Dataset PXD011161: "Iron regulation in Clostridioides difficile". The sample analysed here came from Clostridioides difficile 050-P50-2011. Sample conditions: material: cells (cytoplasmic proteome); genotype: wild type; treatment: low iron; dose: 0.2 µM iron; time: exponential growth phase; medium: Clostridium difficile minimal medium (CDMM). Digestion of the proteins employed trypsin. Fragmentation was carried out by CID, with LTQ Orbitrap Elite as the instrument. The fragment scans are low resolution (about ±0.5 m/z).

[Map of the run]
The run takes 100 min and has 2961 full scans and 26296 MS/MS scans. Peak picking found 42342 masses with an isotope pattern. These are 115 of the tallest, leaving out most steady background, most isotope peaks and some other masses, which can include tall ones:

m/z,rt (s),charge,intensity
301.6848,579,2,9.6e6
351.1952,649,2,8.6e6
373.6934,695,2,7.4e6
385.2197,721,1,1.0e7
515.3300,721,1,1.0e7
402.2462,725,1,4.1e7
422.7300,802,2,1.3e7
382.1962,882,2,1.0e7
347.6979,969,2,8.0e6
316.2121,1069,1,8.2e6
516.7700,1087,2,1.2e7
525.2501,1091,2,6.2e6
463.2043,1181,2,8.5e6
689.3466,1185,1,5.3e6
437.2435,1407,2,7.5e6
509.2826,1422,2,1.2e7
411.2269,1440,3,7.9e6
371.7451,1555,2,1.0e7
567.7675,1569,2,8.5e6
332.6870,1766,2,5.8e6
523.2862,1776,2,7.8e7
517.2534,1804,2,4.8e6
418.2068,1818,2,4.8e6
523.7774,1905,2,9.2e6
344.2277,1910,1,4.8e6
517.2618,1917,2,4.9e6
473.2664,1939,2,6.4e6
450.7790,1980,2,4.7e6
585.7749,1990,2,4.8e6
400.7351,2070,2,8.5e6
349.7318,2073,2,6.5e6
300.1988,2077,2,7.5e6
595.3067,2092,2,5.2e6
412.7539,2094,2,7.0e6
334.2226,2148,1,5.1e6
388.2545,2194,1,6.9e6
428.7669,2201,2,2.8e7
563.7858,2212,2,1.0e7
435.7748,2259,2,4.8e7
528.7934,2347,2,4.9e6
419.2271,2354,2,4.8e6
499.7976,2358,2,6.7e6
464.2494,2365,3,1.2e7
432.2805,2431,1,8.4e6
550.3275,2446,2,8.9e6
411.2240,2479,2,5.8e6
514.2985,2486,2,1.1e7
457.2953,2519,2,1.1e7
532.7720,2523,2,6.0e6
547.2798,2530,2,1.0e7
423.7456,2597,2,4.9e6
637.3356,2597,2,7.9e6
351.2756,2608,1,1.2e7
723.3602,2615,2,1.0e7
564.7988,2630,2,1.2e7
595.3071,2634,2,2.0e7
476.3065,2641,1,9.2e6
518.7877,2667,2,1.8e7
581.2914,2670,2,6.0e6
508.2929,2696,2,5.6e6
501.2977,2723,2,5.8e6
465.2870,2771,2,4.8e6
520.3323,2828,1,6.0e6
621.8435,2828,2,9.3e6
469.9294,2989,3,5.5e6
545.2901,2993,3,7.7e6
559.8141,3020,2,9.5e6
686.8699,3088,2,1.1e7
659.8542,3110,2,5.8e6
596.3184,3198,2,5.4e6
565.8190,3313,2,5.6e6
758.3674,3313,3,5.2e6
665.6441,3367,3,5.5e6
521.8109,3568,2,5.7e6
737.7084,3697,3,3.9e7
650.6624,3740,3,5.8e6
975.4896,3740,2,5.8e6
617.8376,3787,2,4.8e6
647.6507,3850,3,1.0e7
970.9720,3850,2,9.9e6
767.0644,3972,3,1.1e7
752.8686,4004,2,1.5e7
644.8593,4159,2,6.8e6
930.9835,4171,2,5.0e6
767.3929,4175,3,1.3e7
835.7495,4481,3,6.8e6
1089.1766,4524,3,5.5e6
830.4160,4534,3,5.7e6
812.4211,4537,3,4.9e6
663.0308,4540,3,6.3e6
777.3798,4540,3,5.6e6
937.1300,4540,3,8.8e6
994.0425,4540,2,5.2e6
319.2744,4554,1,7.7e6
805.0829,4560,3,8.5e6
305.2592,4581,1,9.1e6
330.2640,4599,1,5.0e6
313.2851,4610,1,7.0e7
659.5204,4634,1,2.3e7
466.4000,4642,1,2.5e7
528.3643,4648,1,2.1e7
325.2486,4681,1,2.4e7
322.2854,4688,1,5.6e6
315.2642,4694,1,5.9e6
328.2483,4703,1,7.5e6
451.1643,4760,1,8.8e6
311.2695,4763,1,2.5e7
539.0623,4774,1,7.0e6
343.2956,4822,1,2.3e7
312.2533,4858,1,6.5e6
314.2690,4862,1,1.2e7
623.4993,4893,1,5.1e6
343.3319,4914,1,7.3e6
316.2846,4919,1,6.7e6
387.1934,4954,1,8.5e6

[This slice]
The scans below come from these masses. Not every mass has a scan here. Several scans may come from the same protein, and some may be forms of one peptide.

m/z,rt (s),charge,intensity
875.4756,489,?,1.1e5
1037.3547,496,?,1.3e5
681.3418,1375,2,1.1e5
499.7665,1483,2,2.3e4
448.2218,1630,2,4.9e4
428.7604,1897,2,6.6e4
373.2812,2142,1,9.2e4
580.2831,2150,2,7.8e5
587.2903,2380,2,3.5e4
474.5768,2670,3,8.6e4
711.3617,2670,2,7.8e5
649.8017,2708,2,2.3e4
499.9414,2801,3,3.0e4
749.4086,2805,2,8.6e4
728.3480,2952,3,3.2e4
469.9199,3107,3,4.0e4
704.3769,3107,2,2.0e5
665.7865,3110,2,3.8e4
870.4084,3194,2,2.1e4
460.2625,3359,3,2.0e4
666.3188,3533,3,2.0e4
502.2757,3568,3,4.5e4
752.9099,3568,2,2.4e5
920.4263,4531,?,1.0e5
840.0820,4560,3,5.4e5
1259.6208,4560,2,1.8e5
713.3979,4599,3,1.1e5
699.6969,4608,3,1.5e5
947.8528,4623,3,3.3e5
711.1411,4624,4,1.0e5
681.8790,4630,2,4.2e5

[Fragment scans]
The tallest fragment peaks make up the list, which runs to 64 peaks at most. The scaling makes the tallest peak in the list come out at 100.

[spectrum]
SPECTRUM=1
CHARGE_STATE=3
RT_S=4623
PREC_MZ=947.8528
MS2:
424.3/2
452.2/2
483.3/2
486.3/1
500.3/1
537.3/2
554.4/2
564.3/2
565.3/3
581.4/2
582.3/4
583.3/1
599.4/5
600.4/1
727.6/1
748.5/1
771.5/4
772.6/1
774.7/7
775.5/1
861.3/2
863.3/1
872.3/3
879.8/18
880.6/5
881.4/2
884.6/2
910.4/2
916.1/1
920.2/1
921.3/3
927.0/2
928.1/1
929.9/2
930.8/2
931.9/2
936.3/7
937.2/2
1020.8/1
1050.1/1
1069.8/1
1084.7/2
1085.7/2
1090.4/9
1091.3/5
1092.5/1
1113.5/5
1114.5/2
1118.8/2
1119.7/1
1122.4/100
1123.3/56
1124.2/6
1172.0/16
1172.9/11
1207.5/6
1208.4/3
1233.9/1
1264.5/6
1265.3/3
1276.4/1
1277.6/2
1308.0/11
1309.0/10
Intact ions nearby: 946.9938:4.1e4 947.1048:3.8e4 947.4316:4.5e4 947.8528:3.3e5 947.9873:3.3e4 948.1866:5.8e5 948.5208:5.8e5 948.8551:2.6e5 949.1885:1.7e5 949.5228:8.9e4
Best candidate: LNSNAVPM(+15.99)QLPIGKEDSFIGIIDLLK
Probability correct: 0.90
Protein: Elongation factor G (fusA, Q18CF4)
Labelled peaks:
581.4 → b6-H2O
582.3 → b6-NH3
583.3 → b6-NH3 M+1
599.4 → b6
600.4 → b6 M+1
771.5 → y7
772.6 → y7 M+1
774.7 → y14++
872.3 → y24+++
879.8 → y16++
884.6 → y8
927.0 → y17-H2O++
936.3 → y17++
1122.4 → y20++
1172.0 → y21++
1207.5 → y22++
1264.5 → y23++
1308.0 → y24++

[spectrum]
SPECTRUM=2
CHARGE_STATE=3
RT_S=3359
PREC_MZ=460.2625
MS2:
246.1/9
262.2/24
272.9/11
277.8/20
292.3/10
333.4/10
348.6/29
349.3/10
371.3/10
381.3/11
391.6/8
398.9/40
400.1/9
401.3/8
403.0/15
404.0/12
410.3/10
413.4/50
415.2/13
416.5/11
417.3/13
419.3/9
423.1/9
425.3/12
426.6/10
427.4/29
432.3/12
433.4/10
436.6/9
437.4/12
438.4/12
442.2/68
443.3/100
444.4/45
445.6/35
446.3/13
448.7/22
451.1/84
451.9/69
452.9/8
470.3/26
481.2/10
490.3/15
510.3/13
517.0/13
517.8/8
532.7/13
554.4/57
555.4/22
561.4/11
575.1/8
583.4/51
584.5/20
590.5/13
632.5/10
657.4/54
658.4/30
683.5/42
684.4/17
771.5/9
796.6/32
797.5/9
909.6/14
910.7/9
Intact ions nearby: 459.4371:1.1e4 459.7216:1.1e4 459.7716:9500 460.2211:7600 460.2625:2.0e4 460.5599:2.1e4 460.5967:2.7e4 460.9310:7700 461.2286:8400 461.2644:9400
Best candidate: KGNAVLLEPYFK
Probability correct: 0.90
Protein: Elongation factor G (fusA, Q18CF4)
Labelled peaks:
292.3 → b6++
371.3 → b4
398.9 → y6++
413.4 → b8++
470.3 → b5
554.4 → y4
555.4 → y4 M+1
583.4 → b6
584.5 → b6 M+1
683.5 → y5
684.4 → y5 M+1
796.6 → y6
797.5 → y6 M+1
909.6 → y7
910.7 → y7 M+1

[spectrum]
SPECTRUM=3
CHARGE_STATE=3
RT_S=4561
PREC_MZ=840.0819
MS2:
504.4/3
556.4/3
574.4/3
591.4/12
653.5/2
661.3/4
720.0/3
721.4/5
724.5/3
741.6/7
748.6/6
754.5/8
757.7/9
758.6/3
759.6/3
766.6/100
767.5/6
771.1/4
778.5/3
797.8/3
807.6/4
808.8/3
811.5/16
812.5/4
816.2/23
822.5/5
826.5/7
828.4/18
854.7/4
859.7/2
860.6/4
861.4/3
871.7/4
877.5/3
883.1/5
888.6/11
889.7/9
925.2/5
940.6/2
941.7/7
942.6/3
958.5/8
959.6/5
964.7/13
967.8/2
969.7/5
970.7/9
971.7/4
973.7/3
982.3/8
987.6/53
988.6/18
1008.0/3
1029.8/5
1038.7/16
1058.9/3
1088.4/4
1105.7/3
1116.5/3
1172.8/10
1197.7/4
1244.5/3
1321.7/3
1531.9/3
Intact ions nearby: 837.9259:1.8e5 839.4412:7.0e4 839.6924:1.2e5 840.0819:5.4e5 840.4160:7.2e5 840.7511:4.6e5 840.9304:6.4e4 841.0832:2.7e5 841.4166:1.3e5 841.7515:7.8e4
Best candidate: SGAQVINAFVPLSEM(+15.99)FGYSTDLR
Probability correct: 0.99
Protein: Elongation factor G (fusA, Q18CF4)
Labelled peaks:
504.4 → y4
556.4 → b6
591.4 → y5
661.3 → y11++
724.5 → b8-NH3
741.6 → b8
754.5 → y6
757.7 → y13-H2O++
766.6 → y13++
811.5 → y7
812.5 → y7 M+1
816.2 → y14++
854.7 → b16++
860.6 → a9
883.1 → b17++
888.6 → b9
925.2 → y16++
940.6 → y8-H2O
958.5 → y8
964.7 → b18++
970.7 → b10-NH3
971.7 → b10-NH3 M+1
982.3 → y17++
987.6 → b10
988.6 → b10 M+1
1008.0 → b19++
1038.7 → y18++
1088.4 → y19++
1105.7 → y9
1172.8 → b22++
1197.7 → b12
1321.7 → y11
1531.9 → y13

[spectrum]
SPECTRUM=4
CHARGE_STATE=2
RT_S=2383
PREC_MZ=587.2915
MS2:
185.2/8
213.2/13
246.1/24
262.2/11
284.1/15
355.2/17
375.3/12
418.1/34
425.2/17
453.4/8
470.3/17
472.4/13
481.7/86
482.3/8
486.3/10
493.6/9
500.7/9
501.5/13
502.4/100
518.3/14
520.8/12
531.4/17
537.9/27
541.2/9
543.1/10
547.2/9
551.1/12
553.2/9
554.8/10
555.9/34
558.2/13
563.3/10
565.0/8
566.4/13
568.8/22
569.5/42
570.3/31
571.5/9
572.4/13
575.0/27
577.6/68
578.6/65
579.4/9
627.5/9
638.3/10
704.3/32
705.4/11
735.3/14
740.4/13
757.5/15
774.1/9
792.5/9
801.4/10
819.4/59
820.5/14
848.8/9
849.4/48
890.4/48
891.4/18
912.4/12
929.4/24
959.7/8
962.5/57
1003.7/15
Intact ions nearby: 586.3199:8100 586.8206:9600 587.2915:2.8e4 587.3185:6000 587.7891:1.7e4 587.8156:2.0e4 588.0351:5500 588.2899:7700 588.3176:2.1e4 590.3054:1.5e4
Best candidate: GILADGEE(+14.02)AER
Probability correct: 0.80
Next best: GILADGEEAE(+14.02)R (0.10)
The peaks do not settle the modification site.
Protein: Elongation factor G (fusA, Q18CF4)
Labelled peaks under the best match:
355.2 → b4
375.3 → y3
470.3 → b5
502.4 → y9++
518.3 → y4
638.3 → b7-H2O
704.3 → y6
705.4 → y6 M+1
819.4 → y7
820.5 → y7 M+1
890.4 → y8
891.4 → y8 M+1
1003.7 → y9

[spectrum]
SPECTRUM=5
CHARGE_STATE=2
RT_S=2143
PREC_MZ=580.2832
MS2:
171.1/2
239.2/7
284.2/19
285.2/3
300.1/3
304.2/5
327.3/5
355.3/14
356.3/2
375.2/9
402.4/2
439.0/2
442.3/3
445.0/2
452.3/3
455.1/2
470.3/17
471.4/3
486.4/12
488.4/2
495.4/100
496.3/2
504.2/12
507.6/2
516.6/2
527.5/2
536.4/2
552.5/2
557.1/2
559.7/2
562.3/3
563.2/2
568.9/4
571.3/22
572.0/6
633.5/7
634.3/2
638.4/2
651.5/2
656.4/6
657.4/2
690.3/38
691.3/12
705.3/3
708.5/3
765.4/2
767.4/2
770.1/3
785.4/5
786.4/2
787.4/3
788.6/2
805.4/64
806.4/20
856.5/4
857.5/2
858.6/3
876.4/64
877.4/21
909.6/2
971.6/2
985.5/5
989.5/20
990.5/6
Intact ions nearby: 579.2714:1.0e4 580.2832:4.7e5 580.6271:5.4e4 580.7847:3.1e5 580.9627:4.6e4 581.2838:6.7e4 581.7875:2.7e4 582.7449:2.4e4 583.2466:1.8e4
Best candidate: GILADGEEAER
Probability correct: 0.99
Protein: Elongation factor G (fusA, Q18CF4)
Labelled peaks:
171.1 → b2
284.2 → b3
304.2 → y2
327.3 → a4
355.3 → b4
356.3 → b4 M+1
375.2 → y3
442.3 → a5
452.3 → b5-H2O
470.3 → b5
471.4 → b5 M+1
486.4 → y9-H2O++ or y4-H2O
495.4 → y9++
504.2 → y4
527.5 → b6
571.3 → parent-H2O++
633.5 → y5
638.4 → b7-H2O
656.4 → b7
657.4 → b7 M+1
690.3 → y6
691.3 → y6 M+1
767.4 → b8-H2O
785.4 → b8
786.4 → b8 M+1
787.4 → y7-H2O
805.4 → y7
806.4 → y7 M+1
856.5 → b9
857.5 → b9 M+1
876.4 → y8
877.4 → y8 M+1
985.5 → b10
989.5 → y9
990.5 → y9 M+1

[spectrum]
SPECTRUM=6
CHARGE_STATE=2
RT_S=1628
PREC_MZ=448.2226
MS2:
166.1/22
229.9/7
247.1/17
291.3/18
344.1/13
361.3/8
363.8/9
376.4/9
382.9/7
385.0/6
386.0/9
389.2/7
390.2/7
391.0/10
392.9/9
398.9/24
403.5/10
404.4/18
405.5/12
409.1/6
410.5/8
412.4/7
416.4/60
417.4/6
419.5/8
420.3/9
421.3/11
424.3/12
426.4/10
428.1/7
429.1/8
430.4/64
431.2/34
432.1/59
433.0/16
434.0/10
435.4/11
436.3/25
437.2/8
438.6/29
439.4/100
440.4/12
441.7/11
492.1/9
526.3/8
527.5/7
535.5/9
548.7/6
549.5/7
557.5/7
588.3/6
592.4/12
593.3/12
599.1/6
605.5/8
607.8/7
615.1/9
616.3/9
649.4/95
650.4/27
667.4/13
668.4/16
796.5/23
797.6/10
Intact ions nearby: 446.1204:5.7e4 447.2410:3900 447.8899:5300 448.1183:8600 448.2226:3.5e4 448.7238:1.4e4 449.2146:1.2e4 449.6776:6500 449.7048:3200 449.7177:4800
Best candidate: VM(+15.99)NMLSGK
Probability correct: 0.99
Protein: ABC transporter permease subunit (KRQ00_003661, A0A9P3YT40)
Labelled peaks:
247.1 → b2
291.3 → y3
361.3 → b3
398.9 → y7++
404.4 → y4
439.4 → parent-H2O++
535.5 → y5
588.3 → b5-NH3
649.4 → y6
650.4 → y6 M+1
796.5 → y7
797.6 → y7 M+1

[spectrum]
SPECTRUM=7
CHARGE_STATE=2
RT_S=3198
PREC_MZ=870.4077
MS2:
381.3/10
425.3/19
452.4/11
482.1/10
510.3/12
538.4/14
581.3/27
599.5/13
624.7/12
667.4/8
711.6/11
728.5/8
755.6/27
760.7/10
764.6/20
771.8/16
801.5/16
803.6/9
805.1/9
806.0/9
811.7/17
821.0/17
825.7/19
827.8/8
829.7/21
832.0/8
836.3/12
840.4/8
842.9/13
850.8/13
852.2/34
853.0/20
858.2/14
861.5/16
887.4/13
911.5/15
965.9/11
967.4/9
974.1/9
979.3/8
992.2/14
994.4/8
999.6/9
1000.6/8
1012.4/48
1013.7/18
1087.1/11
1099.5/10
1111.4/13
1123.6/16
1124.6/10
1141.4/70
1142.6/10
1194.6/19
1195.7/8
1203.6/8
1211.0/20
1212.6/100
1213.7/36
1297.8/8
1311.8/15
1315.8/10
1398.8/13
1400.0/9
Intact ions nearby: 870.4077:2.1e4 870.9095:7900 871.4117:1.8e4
Best candidate: LVESVAETDEELMM(+15.99)K
Probability correct: 0.60
Next best: LVESVAETDEELM(+15.99)MK (0.40)
The peaks do not settle the modification site.
Protein: Elongation factor G (fusA, Q18CF4)
Labelled peaks under the best match:
425.3 → y3
510.3 → b5-H2O
538.4 → y4
581.3 → b6-H2O
599.5 → b6
667.4 → y5
728.5 → b7
764.6 → y13++
861.5 → parent-H2O++
911.5 → y7
1012.4 → y8
1123.6 → y9-H2O
1124.6 → y9-H2O M+1
1141.4 → y9
1142.6 → y9 M+1
1212.6 → y10
1213.7 → y10 M+1
1297.8 → b12-H2O
1311.8 → y11
1315.8 → b12
1398.8 → y12

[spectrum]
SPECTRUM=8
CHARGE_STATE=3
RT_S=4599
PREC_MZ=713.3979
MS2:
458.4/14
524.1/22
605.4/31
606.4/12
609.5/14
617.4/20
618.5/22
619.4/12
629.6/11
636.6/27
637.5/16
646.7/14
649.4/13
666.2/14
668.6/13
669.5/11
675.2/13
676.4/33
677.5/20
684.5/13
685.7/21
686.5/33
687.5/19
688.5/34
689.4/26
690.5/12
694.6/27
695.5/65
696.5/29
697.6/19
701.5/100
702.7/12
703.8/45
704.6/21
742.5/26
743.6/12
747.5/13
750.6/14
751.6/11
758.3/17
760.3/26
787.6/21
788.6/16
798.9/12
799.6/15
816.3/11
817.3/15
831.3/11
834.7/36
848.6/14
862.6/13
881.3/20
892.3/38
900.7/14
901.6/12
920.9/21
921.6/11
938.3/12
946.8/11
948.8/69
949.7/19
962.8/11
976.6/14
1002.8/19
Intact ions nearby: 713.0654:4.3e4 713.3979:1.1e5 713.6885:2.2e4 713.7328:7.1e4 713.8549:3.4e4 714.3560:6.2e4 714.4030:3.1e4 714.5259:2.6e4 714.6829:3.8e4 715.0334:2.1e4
Best candidate: no confident match

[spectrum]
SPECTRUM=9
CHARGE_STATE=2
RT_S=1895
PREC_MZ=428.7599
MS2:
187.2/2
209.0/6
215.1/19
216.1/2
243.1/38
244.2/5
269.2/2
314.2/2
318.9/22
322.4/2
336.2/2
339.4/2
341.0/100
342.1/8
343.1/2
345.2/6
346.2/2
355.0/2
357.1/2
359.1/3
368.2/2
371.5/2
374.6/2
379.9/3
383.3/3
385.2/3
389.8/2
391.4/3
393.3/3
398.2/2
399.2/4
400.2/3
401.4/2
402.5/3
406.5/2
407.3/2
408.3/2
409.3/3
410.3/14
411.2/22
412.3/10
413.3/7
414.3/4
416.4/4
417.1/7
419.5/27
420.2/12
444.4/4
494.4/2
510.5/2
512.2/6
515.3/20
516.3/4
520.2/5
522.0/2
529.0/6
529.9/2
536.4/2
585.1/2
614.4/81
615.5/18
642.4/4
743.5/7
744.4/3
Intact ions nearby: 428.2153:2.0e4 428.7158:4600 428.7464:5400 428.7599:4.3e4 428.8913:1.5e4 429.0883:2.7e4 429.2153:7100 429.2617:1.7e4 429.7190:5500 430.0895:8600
Best candidate: IEVAVTPK
Probability correct: 0.99
Protein: ABC transporter permease subunit (KRQ00_003661, A0A9P3YT40)
Labelled peaks:
215.1 → a2
243.1 → b2
244.2 → y2
345.2 → y3
419.5 → parent-H2O++
512.2 → b5
515.3 → y5
516.3 → y5 M+1
614.4 → y6
615.5 → y6 M+1
743.5 → y7
744.4 → y7 M+1

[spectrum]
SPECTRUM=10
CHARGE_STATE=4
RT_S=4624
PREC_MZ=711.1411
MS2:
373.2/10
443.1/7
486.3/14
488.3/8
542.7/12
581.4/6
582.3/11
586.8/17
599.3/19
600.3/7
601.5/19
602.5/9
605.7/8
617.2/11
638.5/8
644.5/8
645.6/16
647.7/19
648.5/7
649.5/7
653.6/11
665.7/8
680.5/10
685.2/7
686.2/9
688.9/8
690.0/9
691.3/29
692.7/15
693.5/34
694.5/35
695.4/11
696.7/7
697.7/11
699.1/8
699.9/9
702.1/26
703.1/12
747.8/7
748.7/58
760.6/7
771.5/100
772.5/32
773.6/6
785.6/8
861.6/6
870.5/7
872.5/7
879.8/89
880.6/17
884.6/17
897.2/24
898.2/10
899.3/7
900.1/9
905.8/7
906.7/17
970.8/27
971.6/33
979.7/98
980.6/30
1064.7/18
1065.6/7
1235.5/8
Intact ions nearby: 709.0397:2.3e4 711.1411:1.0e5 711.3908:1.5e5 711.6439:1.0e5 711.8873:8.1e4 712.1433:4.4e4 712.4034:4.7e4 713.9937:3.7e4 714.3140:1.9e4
The same neutral mass as scan 1, at another charge and at about the same time. Recurring here: scan 1's b6, y7, y8 and y16++.
Best candidate: LNSNAVPM(+15.99)QLPIGKEDSFIGIIDLLK
Probability correct: 0.98
Protein: Elongation factor G (fusA, Q18CF4)
Labelled peaks:
373.2 → y3
488.3 → y4
586.8 → y16+++
599.3 → b6
600.3 → b6 M+1
601.5 → y5
602.5 → y5 M+1
748.7 → y20+++
771.5 → y7
772.5 → y7 M+1
870.5 → y16-H2O++
879.8 → y16++
884.6 → y8
905.8 → b17++
971.6 → b9
979.7 → b18++
1064.7 → b20++ or y19-H2O++

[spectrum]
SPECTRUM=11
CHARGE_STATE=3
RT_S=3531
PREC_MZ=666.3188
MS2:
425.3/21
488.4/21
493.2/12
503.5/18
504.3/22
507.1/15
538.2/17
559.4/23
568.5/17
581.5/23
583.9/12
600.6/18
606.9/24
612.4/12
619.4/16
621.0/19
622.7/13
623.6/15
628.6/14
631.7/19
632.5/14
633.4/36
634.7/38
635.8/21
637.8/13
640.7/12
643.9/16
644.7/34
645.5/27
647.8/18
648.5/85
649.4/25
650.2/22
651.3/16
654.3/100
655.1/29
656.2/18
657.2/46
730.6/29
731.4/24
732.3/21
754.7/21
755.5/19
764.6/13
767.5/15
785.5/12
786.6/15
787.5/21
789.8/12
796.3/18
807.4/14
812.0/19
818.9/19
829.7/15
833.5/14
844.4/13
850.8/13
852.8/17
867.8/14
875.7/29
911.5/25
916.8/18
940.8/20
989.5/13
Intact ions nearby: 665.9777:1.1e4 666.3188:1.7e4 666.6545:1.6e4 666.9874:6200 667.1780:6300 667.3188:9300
Best candidate: EKLVESVAETDEELMM(+15.99)K
Probability correct: 0.55
Next best: EKLVESVAETDEELM(+15.99)MK (0.35)
The peaks do not settle the modification site.
Protein: Elongation factor G (fusA, Q18CF4)
Labelled peaks under the best match:
425.3 → y3
538.2 → y4
606.9 → y10++
730.6 → b13++
764.6 → y13++
785.5 → b7
796.3 → y6
911.5 → y7

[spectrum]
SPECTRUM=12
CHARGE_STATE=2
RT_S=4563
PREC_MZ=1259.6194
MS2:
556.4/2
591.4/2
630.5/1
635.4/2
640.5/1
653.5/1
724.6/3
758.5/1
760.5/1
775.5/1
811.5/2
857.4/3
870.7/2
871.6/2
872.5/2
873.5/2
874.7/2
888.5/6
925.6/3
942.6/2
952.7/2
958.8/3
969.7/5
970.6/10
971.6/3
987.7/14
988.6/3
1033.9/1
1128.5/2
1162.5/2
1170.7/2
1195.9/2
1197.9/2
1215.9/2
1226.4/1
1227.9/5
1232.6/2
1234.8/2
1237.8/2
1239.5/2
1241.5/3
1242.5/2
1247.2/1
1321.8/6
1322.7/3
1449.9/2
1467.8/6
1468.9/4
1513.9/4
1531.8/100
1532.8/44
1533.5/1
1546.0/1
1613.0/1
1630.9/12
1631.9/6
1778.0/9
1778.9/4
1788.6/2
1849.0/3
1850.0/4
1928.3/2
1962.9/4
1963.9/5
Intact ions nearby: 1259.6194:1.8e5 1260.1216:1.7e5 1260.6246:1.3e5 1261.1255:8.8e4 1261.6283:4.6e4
The same neutral mass as scan 3, in a different charge state and at about the same time. The peaks in common include scan 3's b6, b9, b10, y8, y11 and y13.
Best candidate: SGAQVINAFVPLSEM(+15.99)FGYSTDLR
Probability correct: 0.99
Protein: Elongation factor G (fusA, Q18CF4)
Labelled peaks:
556.4 → b6
724.6 → b8-NH3
870.7 → b9-H2O
888.5 → b9
958.8 → y8
969.7 → b10-H2O
970.6 → b10-NH3
971.6 → b10-NH3 M+1
987.7 → b10
988.6 → b10 M+1
1234.8 → y10
1321.8 → y11
1322.7 → y11 M+1
1513.9 → y13-H2O
1531.8 → y13
1532.8 → y13 M+1
1630.9 → y14
1631.9 → y14 M+1
1778.0 → y15
1778.9 → y15 M+1
1849.0 → y16
1850.0 → y16 M+1
1962.9 → y17
1963.9 → y17 M+1

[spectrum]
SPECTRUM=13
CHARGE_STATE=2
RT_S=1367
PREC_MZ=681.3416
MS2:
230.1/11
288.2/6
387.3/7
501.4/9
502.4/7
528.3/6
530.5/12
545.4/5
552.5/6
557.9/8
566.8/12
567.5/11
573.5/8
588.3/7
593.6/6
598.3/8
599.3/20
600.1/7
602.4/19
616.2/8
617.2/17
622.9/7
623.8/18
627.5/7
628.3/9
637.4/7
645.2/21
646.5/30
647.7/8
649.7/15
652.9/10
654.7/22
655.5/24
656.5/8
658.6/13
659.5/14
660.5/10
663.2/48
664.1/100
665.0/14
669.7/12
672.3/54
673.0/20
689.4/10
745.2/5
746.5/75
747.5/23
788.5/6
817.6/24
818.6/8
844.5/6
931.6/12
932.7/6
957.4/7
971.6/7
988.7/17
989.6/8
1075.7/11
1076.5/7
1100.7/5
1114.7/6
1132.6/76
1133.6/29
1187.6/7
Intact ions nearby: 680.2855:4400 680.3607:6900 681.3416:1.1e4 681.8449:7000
Best candidate: TQGSGNAGSTNVLR
Probability correct: 0.99
Protein: Glycerol-3-phosphate acyltransferase (plsY, Q182W4)
Labelled peaks:
230.1 → b2
288.2 → y2
387.3 → y3
501.4 → y4
528.3 → b6-NH3
545.4 → b6
588.3 → a7
598.3 → b7-H2O
599.3 → b7-NH3
602.4 → y5
616.2 → b7
672.3 → parent-H2O++
689.4 → y6
746.5 → y7
747.5 → y7 M+1
817.6 → y8
818.6 → y8 M+1
844.5 → b10-NH3
931.6 → y9
932.7 → y9 M+1
957.4 → b11-H2O
971.6 → y10-NH3
988.7 → y10
989.6 → y10 M+1
1075.7 → y11
1076.5 → y11 M+1
1114.7 → y12-H2O
1132.6 → y12
1133.6 → y12 M+1
1187.6 → b13

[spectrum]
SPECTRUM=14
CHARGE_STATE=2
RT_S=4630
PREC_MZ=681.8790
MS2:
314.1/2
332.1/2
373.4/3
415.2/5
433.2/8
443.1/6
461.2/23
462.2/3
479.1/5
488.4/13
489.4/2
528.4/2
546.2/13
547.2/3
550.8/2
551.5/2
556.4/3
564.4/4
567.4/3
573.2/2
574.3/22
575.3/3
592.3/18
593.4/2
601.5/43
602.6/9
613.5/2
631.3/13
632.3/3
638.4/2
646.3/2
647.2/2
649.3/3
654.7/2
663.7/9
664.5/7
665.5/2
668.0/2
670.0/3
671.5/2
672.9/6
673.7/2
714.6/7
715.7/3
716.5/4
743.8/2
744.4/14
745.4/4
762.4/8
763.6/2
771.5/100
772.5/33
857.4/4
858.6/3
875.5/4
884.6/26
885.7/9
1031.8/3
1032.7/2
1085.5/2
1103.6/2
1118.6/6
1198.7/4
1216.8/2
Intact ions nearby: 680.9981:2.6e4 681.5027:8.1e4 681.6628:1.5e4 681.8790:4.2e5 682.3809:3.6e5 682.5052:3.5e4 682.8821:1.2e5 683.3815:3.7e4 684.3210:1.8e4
Relative to scan 10, this peptide measures about 1478.79 Da lighter. Recurring here: scan 10's y3, y4, y5, y7 and y8.
Best candidate: EDSFIGIIDLLK
Probability correct: 0.99
Protein: Elongation factor G (fusA, Q18CF4)
Labelled peaks:
314.1 → b3-H2O
332.1 → b3
373.4 → y3
461.2 → b4-H2O
479.1 → b4
488.4 → y4
489.4 → y4 M+1
564.4 → a5
574.3 → b5-H2O
592.3 → b5
593.4 → b5 M+1
601.5 → y5
602.6 → y5 M+1
631.3 → b6-H2O
649.3 → b6
714.6 → y6
715.7 → y6 M+1
744.4 → b7-H2O
762.4 → b7
763.6 → b7 M+1
771.5 → y7
772.5 → y7 M+1
857.4 → b8-H2O
858.6 → b8-H2O M+1
875.5 → b8
884.6 → y8
885.7 → y8 M+1
1031.8 → y9
1032.7 → y9 M+1
1103.6 → b10
1198.7 → b11-H2O

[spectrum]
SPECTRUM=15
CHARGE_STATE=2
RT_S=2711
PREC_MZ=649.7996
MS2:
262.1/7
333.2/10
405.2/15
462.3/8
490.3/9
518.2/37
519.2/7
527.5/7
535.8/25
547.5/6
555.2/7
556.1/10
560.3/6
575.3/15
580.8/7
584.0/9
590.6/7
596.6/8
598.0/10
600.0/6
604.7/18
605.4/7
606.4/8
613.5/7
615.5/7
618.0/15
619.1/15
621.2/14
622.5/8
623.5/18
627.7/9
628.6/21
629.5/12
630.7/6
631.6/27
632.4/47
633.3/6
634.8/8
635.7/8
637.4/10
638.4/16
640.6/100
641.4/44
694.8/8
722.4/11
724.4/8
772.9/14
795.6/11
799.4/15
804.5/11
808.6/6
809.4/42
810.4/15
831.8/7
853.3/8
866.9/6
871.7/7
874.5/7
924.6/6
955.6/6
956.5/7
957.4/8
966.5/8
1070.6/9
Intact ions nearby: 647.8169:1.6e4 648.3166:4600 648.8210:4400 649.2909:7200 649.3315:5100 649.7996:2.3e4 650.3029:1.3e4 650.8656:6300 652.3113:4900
Best candidate: LDNFSM(+15.99)EIADK
Probability correct: 0.99
Protein: Radical SAM protein (SAMEA1402366_00433, A0AB74QZ88)
Labelled peaks:
262.1 → y2
333.2 → y3
405.2 → y7++
462.3 → a4
490.3 → b4
535.8 → y9++
560.3 → b5-NH3
575.3 → y5
640.6 → parent-H2O++
722.4 → y6
724.4 → b6
809.4 → y7
810.4 → y7 M+1
853.3 → b7
956.5 → y8
966.5 → b8
1070.6 → y9

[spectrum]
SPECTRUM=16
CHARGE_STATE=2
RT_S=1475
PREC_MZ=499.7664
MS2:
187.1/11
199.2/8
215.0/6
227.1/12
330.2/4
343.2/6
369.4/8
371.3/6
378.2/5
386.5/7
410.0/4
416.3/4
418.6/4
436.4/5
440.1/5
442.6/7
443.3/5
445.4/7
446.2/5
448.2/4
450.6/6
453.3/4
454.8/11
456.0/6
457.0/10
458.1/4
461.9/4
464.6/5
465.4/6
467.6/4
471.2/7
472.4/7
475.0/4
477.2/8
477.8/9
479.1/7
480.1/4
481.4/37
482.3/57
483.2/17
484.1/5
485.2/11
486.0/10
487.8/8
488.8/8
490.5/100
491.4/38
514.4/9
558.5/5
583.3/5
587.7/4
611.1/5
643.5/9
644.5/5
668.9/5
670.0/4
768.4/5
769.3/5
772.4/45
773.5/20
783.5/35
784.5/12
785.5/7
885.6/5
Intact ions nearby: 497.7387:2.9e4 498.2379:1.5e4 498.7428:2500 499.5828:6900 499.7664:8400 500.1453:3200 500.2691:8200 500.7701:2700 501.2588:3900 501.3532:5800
Best candidate: LIEEGNAPR
Probability correct: 0.99
Protein: Methionyl-tRNA formyltransferase (fmt, Q182S2)
Labelled peaks:
199.2 → a2
227.1 → b2
343.2 → y3
457.0 → y4
458.1 → y4 M+1
485.2 → b4
490.5 → parent-H2O++
514.4 → y5
643.5 → y6
772.4 → y7
773.5 → y7 M+1
885.6 → y8

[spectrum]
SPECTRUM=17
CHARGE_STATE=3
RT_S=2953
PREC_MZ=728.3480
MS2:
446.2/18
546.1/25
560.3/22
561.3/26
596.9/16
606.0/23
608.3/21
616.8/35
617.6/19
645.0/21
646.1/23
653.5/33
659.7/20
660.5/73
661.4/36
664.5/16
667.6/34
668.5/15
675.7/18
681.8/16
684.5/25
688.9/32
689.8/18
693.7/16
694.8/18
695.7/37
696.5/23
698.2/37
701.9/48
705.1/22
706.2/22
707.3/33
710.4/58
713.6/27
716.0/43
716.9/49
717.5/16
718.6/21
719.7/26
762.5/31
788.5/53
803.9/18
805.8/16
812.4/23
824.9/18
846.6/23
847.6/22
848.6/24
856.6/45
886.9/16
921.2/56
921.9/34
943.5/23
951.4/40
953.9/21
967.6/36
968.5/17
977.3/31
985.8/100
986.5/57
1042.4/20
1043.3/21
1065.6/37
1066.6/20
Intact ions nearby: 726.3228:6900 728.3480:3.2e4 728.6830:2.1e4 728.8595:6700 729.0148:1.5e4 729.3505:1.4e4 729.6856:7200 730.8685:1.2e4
Best candidate: VNEETM(+15.99)RELNYQVDELGK
Probability correct: 0.99
Protein: ABC transporter permease subunit (KRQ00_003661, A0A9P3YT40)
Labelled peaks:
446.2 → y4
561.3 → y5
616.8 → b10++
660.5 → y6
661.4 → y6 M+1
695.7 → y17+++
698.2 → b11++
762.5 → b12++
788.5 → y7
856.6 → y14++
921.2 → y15++
951.4 → y8
985.8 → y16++
1042.4 → y17++
1065.6 → y9
1066.6 → y9 M+1

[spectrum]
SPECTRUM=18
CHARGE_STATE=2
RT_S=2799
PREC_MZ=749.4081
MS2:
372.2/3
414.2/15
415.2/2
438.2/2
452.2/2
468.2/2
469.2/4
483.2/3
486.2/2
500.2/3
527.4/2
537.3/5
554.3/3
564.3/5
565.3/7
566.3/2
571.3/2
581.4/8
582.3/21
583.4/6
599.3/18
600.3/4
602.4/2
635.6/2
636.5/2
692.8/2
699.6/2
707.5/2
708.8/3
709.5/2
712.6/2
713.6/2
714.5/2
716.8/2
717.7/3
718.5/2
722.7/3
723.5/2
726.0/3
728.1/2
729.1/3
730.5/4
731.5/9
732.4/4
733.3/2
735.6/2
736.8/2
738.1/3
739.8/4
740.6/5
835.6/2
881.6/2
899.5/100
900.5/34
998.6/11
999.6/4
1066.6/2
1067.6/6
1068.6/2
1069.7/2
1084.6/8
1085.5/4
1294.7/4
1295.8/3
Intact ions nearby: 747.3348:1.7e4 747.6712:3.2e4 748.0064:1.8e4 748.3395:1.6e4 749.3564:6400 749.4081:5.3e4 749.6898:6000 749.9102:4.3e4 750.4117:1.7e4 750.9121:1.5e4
Best candidate: LNSNAVPM(+15.99)QLPIGK
Probability correct: 0.99
Protein: Elongation factor G (fusA, Q18CF4)
Labelled peaks:
414.2 → y4
415.2 → y4 M+1
483.2 → b5-NH3
527.4 → y5
571.3 → a6
581.4 → b6-H2O
582.3 → b6-NH3
583.4 → b6-NH3 M+1
599.3 → b6
600.3 → b6 M+1
740.6 → parent-H2O++
899.5 → y8
900.5 → y8 M+1
998.6 → y9
999.6 → y9 M+1
1066.6 → b10-H2O
1067.6 → b10-NH3
1068.6 → b10-NH3 M+1
1069.7 → y10
1084.6 → b10
1085.5 → b10 M+1
1294.7 → b12
1295.8 → b12 M+1

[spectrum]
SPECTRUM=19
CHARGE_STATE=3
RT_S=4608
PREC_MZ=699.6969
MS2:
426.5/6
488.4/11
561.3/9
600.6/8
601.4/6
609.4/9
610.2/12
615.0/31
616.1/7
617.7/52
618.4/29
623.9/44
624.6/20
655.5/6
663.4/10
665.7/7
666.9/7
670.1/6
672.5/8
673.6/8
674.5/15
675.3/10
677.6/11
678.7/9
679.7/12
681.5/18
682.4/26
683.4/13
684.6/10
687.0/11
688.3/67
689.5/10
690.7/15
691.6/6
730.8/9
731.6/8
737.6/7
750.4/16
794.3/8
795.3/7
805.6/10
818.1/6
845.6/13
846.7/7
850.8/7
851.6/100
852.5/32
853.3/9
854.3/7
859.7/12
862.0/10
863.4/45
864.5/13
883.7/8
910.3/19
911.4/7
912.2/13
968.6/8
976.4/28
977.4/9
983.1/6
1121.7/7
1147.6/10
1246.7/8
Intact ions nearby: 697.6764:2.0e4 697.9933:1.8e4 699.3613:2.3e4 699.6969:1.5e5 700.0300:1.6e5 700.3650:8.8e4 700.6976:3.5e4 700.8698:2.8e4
Best candidate: DYTEQLILGNVYAELVEK
Probability correct: 0.99
Protein: ABC transporter permease subunit (KRQ00_003661, A0A9P3YT40)
Labelled peaks:
426.5 → y7++
488.4 → y4
561.3 → y10++
615.0 → b11-H2O++
617.7 → y11++
623.9 → b11++
674.5 → y12++
688.3 → y6
689.5 → y6 M+1
730.8 → y13++
750.4 → b6
805.6 → b14++
851.6 → y7
852.5 → y7 M+1
859.7 → y15++
862.0 → b15++
863.4 → b7
864.5 → b7 M+1
910.3 → y16++
976.4 → b17++ or b8
1121.7 → y10
1147.6 → b10
1246.7 → b11

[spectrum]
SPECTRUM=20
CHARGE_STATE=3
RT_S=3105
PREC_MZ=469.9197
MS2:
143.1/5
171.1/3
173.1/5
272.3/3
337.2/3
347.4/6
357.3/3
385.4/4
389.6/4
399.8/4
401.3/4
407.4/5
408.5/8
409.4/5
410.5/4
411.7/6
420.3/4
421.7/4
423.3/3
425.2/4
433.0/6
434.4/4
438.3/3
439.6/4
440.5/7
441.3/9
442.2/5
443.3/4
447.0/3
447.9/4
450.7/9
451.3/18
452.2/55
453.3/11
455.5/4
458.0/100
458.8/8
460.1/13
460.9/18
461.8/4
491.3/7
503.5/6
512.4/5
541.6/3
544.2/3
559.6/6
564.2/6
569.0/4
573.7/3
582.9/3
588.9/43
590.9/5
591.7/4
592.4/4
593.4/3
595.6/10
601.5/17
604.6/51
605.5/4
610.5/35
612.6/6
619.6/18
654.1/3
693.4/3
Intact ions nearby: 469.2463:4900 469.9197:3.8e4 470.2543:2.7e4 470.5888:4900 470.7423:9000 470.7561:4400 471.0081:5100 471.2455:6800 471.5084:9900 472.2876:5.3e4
Best candidate: GITITSAATTASWK
Probability correct: 0.95
Protein: Elongation factor G (fusA, Q18CF4)
Labelled peaks:
143.1 → a2
171.1 → b2
272.3 → b3
385.4 → b4
420.3 → y3
450.7 → b10-H2O++ or b10-NH3++
491.3 → y4
592.4 → y5
610.5 → y12-H2O++
619.6 → y12++
693.4 → y6

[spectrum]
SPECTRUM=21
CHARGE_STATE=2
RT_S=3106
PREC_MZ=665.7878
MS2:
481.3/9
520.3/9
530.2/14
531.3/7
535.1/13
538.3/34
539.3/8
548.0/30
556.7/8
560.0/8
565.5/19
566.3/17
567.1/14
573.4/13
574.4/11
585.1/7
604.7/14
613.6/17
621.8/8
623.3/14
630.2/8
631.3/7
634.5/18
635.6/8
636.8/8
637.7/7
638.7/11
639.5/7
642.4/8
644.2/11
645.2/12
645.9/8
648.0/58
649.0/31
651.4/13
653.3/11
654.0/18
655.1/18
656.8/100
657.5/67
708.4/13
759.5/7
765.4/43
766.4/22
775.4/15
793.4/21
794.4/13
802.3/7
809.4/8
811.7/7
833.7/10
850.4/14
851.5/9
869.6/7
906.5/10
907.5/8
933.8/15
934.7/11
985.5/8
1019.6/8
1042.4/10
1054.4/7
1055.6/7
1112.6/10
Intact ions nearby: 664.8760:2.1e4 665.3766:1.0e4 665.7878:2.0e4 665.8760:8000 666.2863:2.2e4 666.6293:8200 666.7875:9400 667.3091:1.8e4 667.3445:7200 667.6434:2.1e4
Best candidate: no confident match

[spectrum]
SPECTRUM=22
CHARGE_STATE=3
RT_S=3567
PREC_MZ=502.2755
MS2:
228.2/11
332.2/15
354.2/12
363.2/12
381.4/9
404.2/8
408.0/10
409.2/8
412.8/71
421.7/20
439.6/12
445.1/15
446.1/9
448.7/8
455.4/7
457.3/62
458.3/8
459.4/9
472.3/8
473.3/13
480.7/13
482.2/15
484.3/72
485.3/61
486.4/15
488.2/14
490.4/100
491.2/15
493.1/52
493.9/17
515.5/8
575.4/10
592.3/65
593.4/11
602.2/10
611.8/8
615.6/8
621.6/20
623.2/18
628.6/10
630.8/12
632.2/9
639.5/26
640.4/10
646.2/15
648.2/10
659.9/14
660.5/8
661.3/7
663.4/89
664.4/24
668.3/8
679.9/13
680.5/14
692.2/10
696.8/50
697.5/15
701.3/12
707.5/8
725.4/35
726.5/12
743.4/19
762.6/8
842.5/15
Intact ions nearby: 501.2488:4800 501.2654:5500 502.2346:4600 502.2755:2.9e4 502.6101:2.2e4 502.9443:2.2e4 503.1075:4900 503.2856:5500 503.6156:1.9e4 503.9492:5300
Best candidate: NLNLGGSSVAFNAIK
Probability correct: 0.90
Protein: ABC transporter permease subunit (KRQ00_003661, A0A9P3YT40)
Labelled peaks:
228.2 → b2
412.8 → b9-H2O++
421.7 → b9++
455.4 → b4
457.3 → b10++
484.3 → a5
575.4 → y5-NH3
592.3 → y5
593.4 → y5 M+1
639.5 → y13++
663.4 → y6
664.4 → y6 M+1
679.9 → b14++
725.4 → b8-H2O
726.5 → b8-H2O M+1
743.4 → b8
842.5 → b9

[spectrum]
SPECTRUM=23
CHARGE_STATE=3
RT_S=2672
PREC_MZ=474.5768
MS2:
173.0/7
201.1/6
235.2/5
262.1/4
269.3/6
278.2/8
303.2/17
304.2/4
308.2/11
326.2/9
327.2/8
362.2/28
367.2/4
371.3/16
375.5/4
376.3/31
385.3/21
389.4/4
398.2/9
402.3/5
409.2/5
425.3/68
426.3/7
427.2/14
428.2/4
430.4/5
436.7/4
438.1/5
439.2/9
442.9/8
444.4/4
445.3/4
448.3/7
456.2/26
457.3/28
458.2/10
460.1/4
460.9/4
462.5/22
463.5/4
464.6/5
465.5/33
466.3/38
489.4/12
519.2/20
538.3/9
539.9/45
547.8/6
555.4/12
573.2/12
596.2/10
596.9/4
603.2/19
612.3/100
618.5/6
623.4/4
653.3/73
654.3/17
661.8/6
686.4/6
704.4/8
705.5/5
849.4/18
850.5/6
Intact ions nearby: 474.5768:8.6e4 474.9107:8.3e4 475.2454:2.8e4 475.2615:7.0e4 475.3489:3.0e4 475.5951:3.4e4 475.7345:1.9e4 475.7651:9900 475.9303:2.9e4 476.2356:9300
Best candidate: ETITQPVDVEYK
Probability correct: 0.99
Protein: Elongation factor G (fusA, Q18CF4)
Labelled peaks:
326.2 → b3-H2O
376.3 → b7-H2O++ or y6++
385.3 → b7++
425.3 → y7++
427.2 → b4-H2O
428.2 → b4-H2O M+1
439.2 → y3
442.9 → b8++
445.3 → b4
489.4 → y8++
538.3 → y4
539.9 → y9++
555.4 → b5-H2O
573.2 → b5
596.2 → y10++
653.3 → y5
654.3 → y5 M+1
849.4 → y7
850.5 → y7 M+1

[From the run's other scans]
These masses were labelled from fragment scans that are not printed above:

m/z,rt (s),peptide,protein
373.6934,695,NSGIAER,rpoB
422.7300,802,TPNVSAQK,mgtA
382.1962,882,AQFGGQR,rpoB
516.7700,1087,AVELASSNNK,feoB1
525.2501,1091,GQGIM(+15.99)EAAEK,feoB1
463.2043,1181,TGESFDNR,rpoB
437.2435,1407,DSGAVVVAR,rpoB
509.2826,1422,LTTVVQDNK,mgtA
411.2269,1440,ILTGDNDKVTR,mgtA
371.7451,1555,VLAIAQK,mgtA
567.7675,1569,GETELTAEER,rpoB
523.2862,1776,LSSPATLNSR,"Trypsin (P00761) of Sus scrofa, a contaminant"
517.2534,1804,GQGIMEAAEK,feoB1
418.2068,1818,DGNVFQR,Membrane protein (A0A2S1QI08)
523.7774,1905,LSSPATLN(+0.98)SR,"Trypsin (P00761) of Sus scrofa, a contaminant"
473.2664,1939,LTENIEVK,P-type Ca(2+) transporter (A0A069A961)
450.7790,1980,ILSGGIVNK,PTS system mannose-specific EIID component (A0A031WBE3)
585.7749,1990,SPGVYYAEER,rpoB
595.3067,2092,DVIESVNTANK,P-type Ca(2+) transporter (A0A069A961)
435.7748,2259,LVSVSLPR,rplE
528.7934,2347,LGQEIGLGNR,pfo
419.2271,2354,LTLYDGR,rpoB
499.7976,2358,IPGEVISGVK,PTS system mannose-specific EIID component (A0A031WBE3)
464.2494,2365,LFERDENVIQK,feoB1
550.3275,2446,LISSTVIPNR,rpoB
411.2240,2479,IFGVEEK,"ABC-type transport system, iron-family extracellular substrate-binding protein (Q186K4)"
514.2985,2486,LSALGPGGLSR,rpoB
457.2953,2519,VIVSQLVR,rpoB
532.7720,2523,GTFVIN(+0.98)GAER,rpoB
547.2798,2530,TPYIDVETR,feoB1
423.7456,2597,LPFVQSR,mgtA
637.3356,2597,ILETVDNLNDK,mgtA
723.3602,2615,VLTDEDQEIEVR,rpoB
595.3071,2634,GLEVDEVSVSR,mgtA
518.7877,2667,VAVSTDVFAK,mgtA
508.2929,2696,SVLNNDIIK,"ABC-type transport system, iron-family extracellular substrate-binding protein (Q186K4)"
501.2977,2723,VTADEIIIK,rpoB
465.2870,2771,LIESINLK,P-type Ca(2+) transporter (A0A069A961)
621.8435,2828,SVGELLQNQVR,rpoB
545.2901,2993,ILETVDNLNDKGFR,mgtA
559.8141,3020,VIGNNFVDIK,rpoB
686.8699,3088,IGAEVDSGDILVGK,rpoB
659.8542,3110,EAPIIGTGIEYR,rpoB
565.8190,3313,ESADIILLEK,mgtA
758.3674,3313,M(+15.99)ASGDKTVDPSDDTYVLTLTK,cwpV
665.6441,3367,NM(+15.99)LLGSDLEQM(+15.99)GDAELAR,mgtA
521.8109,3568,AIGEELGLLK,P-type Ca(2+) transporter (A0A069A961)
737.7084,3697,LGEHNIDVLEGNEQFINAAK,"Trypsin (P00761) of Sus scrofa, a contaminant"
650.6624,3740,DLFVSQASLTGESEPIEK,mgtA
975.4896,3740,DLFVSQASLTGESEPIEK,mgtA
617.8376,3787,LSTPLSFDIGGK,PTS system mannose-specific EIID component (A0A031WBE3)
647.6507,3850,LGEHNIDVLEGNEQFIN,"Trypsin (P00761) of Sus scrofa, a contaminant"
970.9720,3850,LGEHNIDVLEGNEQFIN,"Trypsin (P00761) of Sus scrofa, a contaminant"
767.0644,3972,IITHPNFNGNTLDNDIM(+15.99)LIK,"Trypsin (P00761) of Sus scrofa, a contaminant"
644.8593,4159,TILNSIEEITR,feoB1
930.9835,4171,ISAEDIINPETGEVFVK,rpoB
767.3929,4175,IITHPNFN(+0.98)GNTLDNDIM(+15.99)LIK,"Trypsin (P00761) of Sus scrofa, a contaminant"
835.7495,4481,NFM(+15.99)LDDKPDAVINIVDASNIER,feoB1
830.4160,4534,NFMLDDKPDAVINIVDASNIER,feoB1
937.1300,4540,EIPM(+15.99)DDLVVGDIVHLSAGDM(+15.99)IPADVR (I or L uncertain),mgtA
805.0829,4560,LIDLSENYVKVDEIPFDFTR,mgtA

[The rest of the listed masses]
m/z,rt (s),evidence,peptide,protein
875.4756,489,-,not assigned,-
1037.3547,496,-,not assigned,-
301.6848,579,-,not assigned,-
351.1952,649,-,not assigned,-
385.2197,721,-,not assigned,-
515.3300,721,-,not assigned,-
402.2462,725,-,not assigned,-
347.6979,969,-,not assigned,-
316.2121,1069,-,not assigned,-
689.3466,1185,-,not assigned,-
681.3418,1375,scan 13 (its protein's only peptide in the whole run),TQGSGNAGSTNVLR,plsY (rests on one peptide)
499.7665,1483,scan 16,LIEEGNAPR,fmt
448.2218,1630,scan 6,VM(+15.99)NMLSGK,ABC transporter permease subunit (A0A9P3YT40)
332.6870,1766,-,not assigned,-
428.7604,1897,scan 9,IEVAVTPK,ABC transporter permease subunit (A0A9P3YT40)
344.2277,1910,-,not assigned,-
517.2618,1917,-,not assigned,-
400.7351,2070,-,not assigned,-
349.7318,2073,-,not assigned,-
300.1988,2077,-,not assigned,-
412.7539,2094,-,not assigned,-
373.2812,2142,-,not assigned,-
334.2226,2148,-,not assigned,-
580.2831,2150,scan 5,GILADGEEAER,fusA
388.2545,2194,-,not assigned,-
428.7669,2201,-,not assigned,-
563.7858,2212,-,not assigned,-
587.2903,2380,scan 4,GILADGEE(+14.02)AER (site uncertain),fusA
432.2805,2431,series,"probably an ethoxylated polymer, in a series 44.026 Da apart in neutral mass",-
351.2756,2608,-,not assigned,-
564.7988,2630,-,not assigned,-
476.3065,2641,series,"probably an ethoxylated polymer, in a series 44.026 Da apart in neutral mass",-
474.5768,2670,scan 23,ETITQPVDVEYK,fusA
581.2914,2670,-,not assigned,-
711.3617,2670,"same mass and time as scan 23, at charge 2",ETITQPVDVEYK,fusA
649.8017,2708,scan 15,LDNFSM(+15.99)EIADK,Radical SAM protein (A0AB74QZ88)
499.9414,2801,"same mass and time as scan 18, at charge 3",LNSNAVPM(+15.99)QLPIGK,fusA
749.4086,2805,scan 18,LNSNAVPM(+15.99)QLPIGK,fusA
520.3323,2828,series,"probably an ethoxylated polymer, in a series 44.026 Da apart in neutral mass",-
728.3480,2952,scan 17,VNEETM(+15.99)RELNYQVDELGK,ABC transporter permease subunit (A0A9P3YT40)
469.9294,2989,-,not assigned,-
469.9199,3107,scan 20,GITITSAATTASWK,fusA
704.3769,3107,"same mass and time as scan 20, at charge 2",GITITSAATTASWK,fusA
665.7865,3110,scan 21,not assigned,-
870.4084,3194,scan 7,LVESVAETDEELMM(+15.99)K (site uncertain),fusA
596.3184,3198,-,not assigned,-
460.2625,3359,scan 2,KGNAVLLEPYFK,fusA
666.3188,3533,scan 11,EKLVESVAETDEELMM(+15.99)K (site uncertain),fusA
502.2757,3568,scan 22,NLNLGGSSVAFNAIK,ABC transporter permease subunit (A0A9P3YT40)
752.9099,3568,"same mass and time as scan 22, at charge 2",NLNLGGSSVAFNAIK,ABC transporter permease subunit (A0A9P3YT40)
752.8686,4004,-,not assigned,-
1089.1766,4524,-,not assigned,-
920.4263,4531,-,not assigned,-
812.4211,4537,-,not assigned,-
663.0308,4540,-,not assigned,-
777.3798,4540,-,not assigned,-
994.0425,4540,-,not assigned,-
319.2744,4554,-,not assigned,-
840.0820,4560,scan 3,SGAQVINAFVPLSEM(+15.99)FGYSTDLR,fusA
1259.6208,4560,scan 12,SGAQVINAFVPLSEM(+15.99)FGYSTDLR,fusA
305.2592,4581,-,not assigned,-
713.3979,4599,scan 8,not assigned,-
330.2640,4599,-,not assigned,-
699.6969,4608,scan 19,DYTEQLILGNVYAELVEK,ABC transporter permease subunit (A0A9P3YT40)
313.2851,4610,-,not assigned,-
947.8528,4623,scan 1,LNSNAVPM(+15.99)QLPIGKEDSFIGIIDLLK,fusA
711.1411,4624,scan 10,LNSNAVPM(+15.99)QLPIGKEDSFIGIIDLLK,fusA
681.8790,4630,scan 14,EDSFIGIIDLLK,fusA
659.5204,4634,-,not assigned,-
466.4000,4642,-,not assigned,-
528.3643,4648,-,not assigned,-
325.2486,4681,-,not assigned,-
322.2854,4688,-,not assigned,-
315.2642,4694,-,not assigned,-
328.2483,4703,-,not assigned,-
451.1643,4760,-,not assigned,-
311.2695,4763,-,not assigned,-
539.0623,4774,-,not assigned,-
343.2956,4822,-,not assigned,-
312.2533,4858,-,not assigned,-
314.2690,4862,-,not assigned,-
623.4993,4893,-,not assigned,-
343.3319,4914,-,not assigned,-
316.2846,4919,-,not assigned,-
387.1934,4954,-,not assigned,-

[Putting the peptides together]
- Scans 1, 2, 3, 4, 5, 7, 10, 11, 12, 14, 18, 20 and 23: 10 peptides of Elongation factor G (fusA, Q18CF4). These scans cover residues 60-73, 155-180, 212-228, 289-299, 482-493, 593-604 and 635-657 of its 688 residues.
- Scans 6, 9, 17, 19 and 22: 5 peptides of ABC transporter permease subunit (KRQ00_003661, A0A9P3YT40). These scans cover residues 201-208, 255-272, 281-295 and 474-499 of its 515 residues.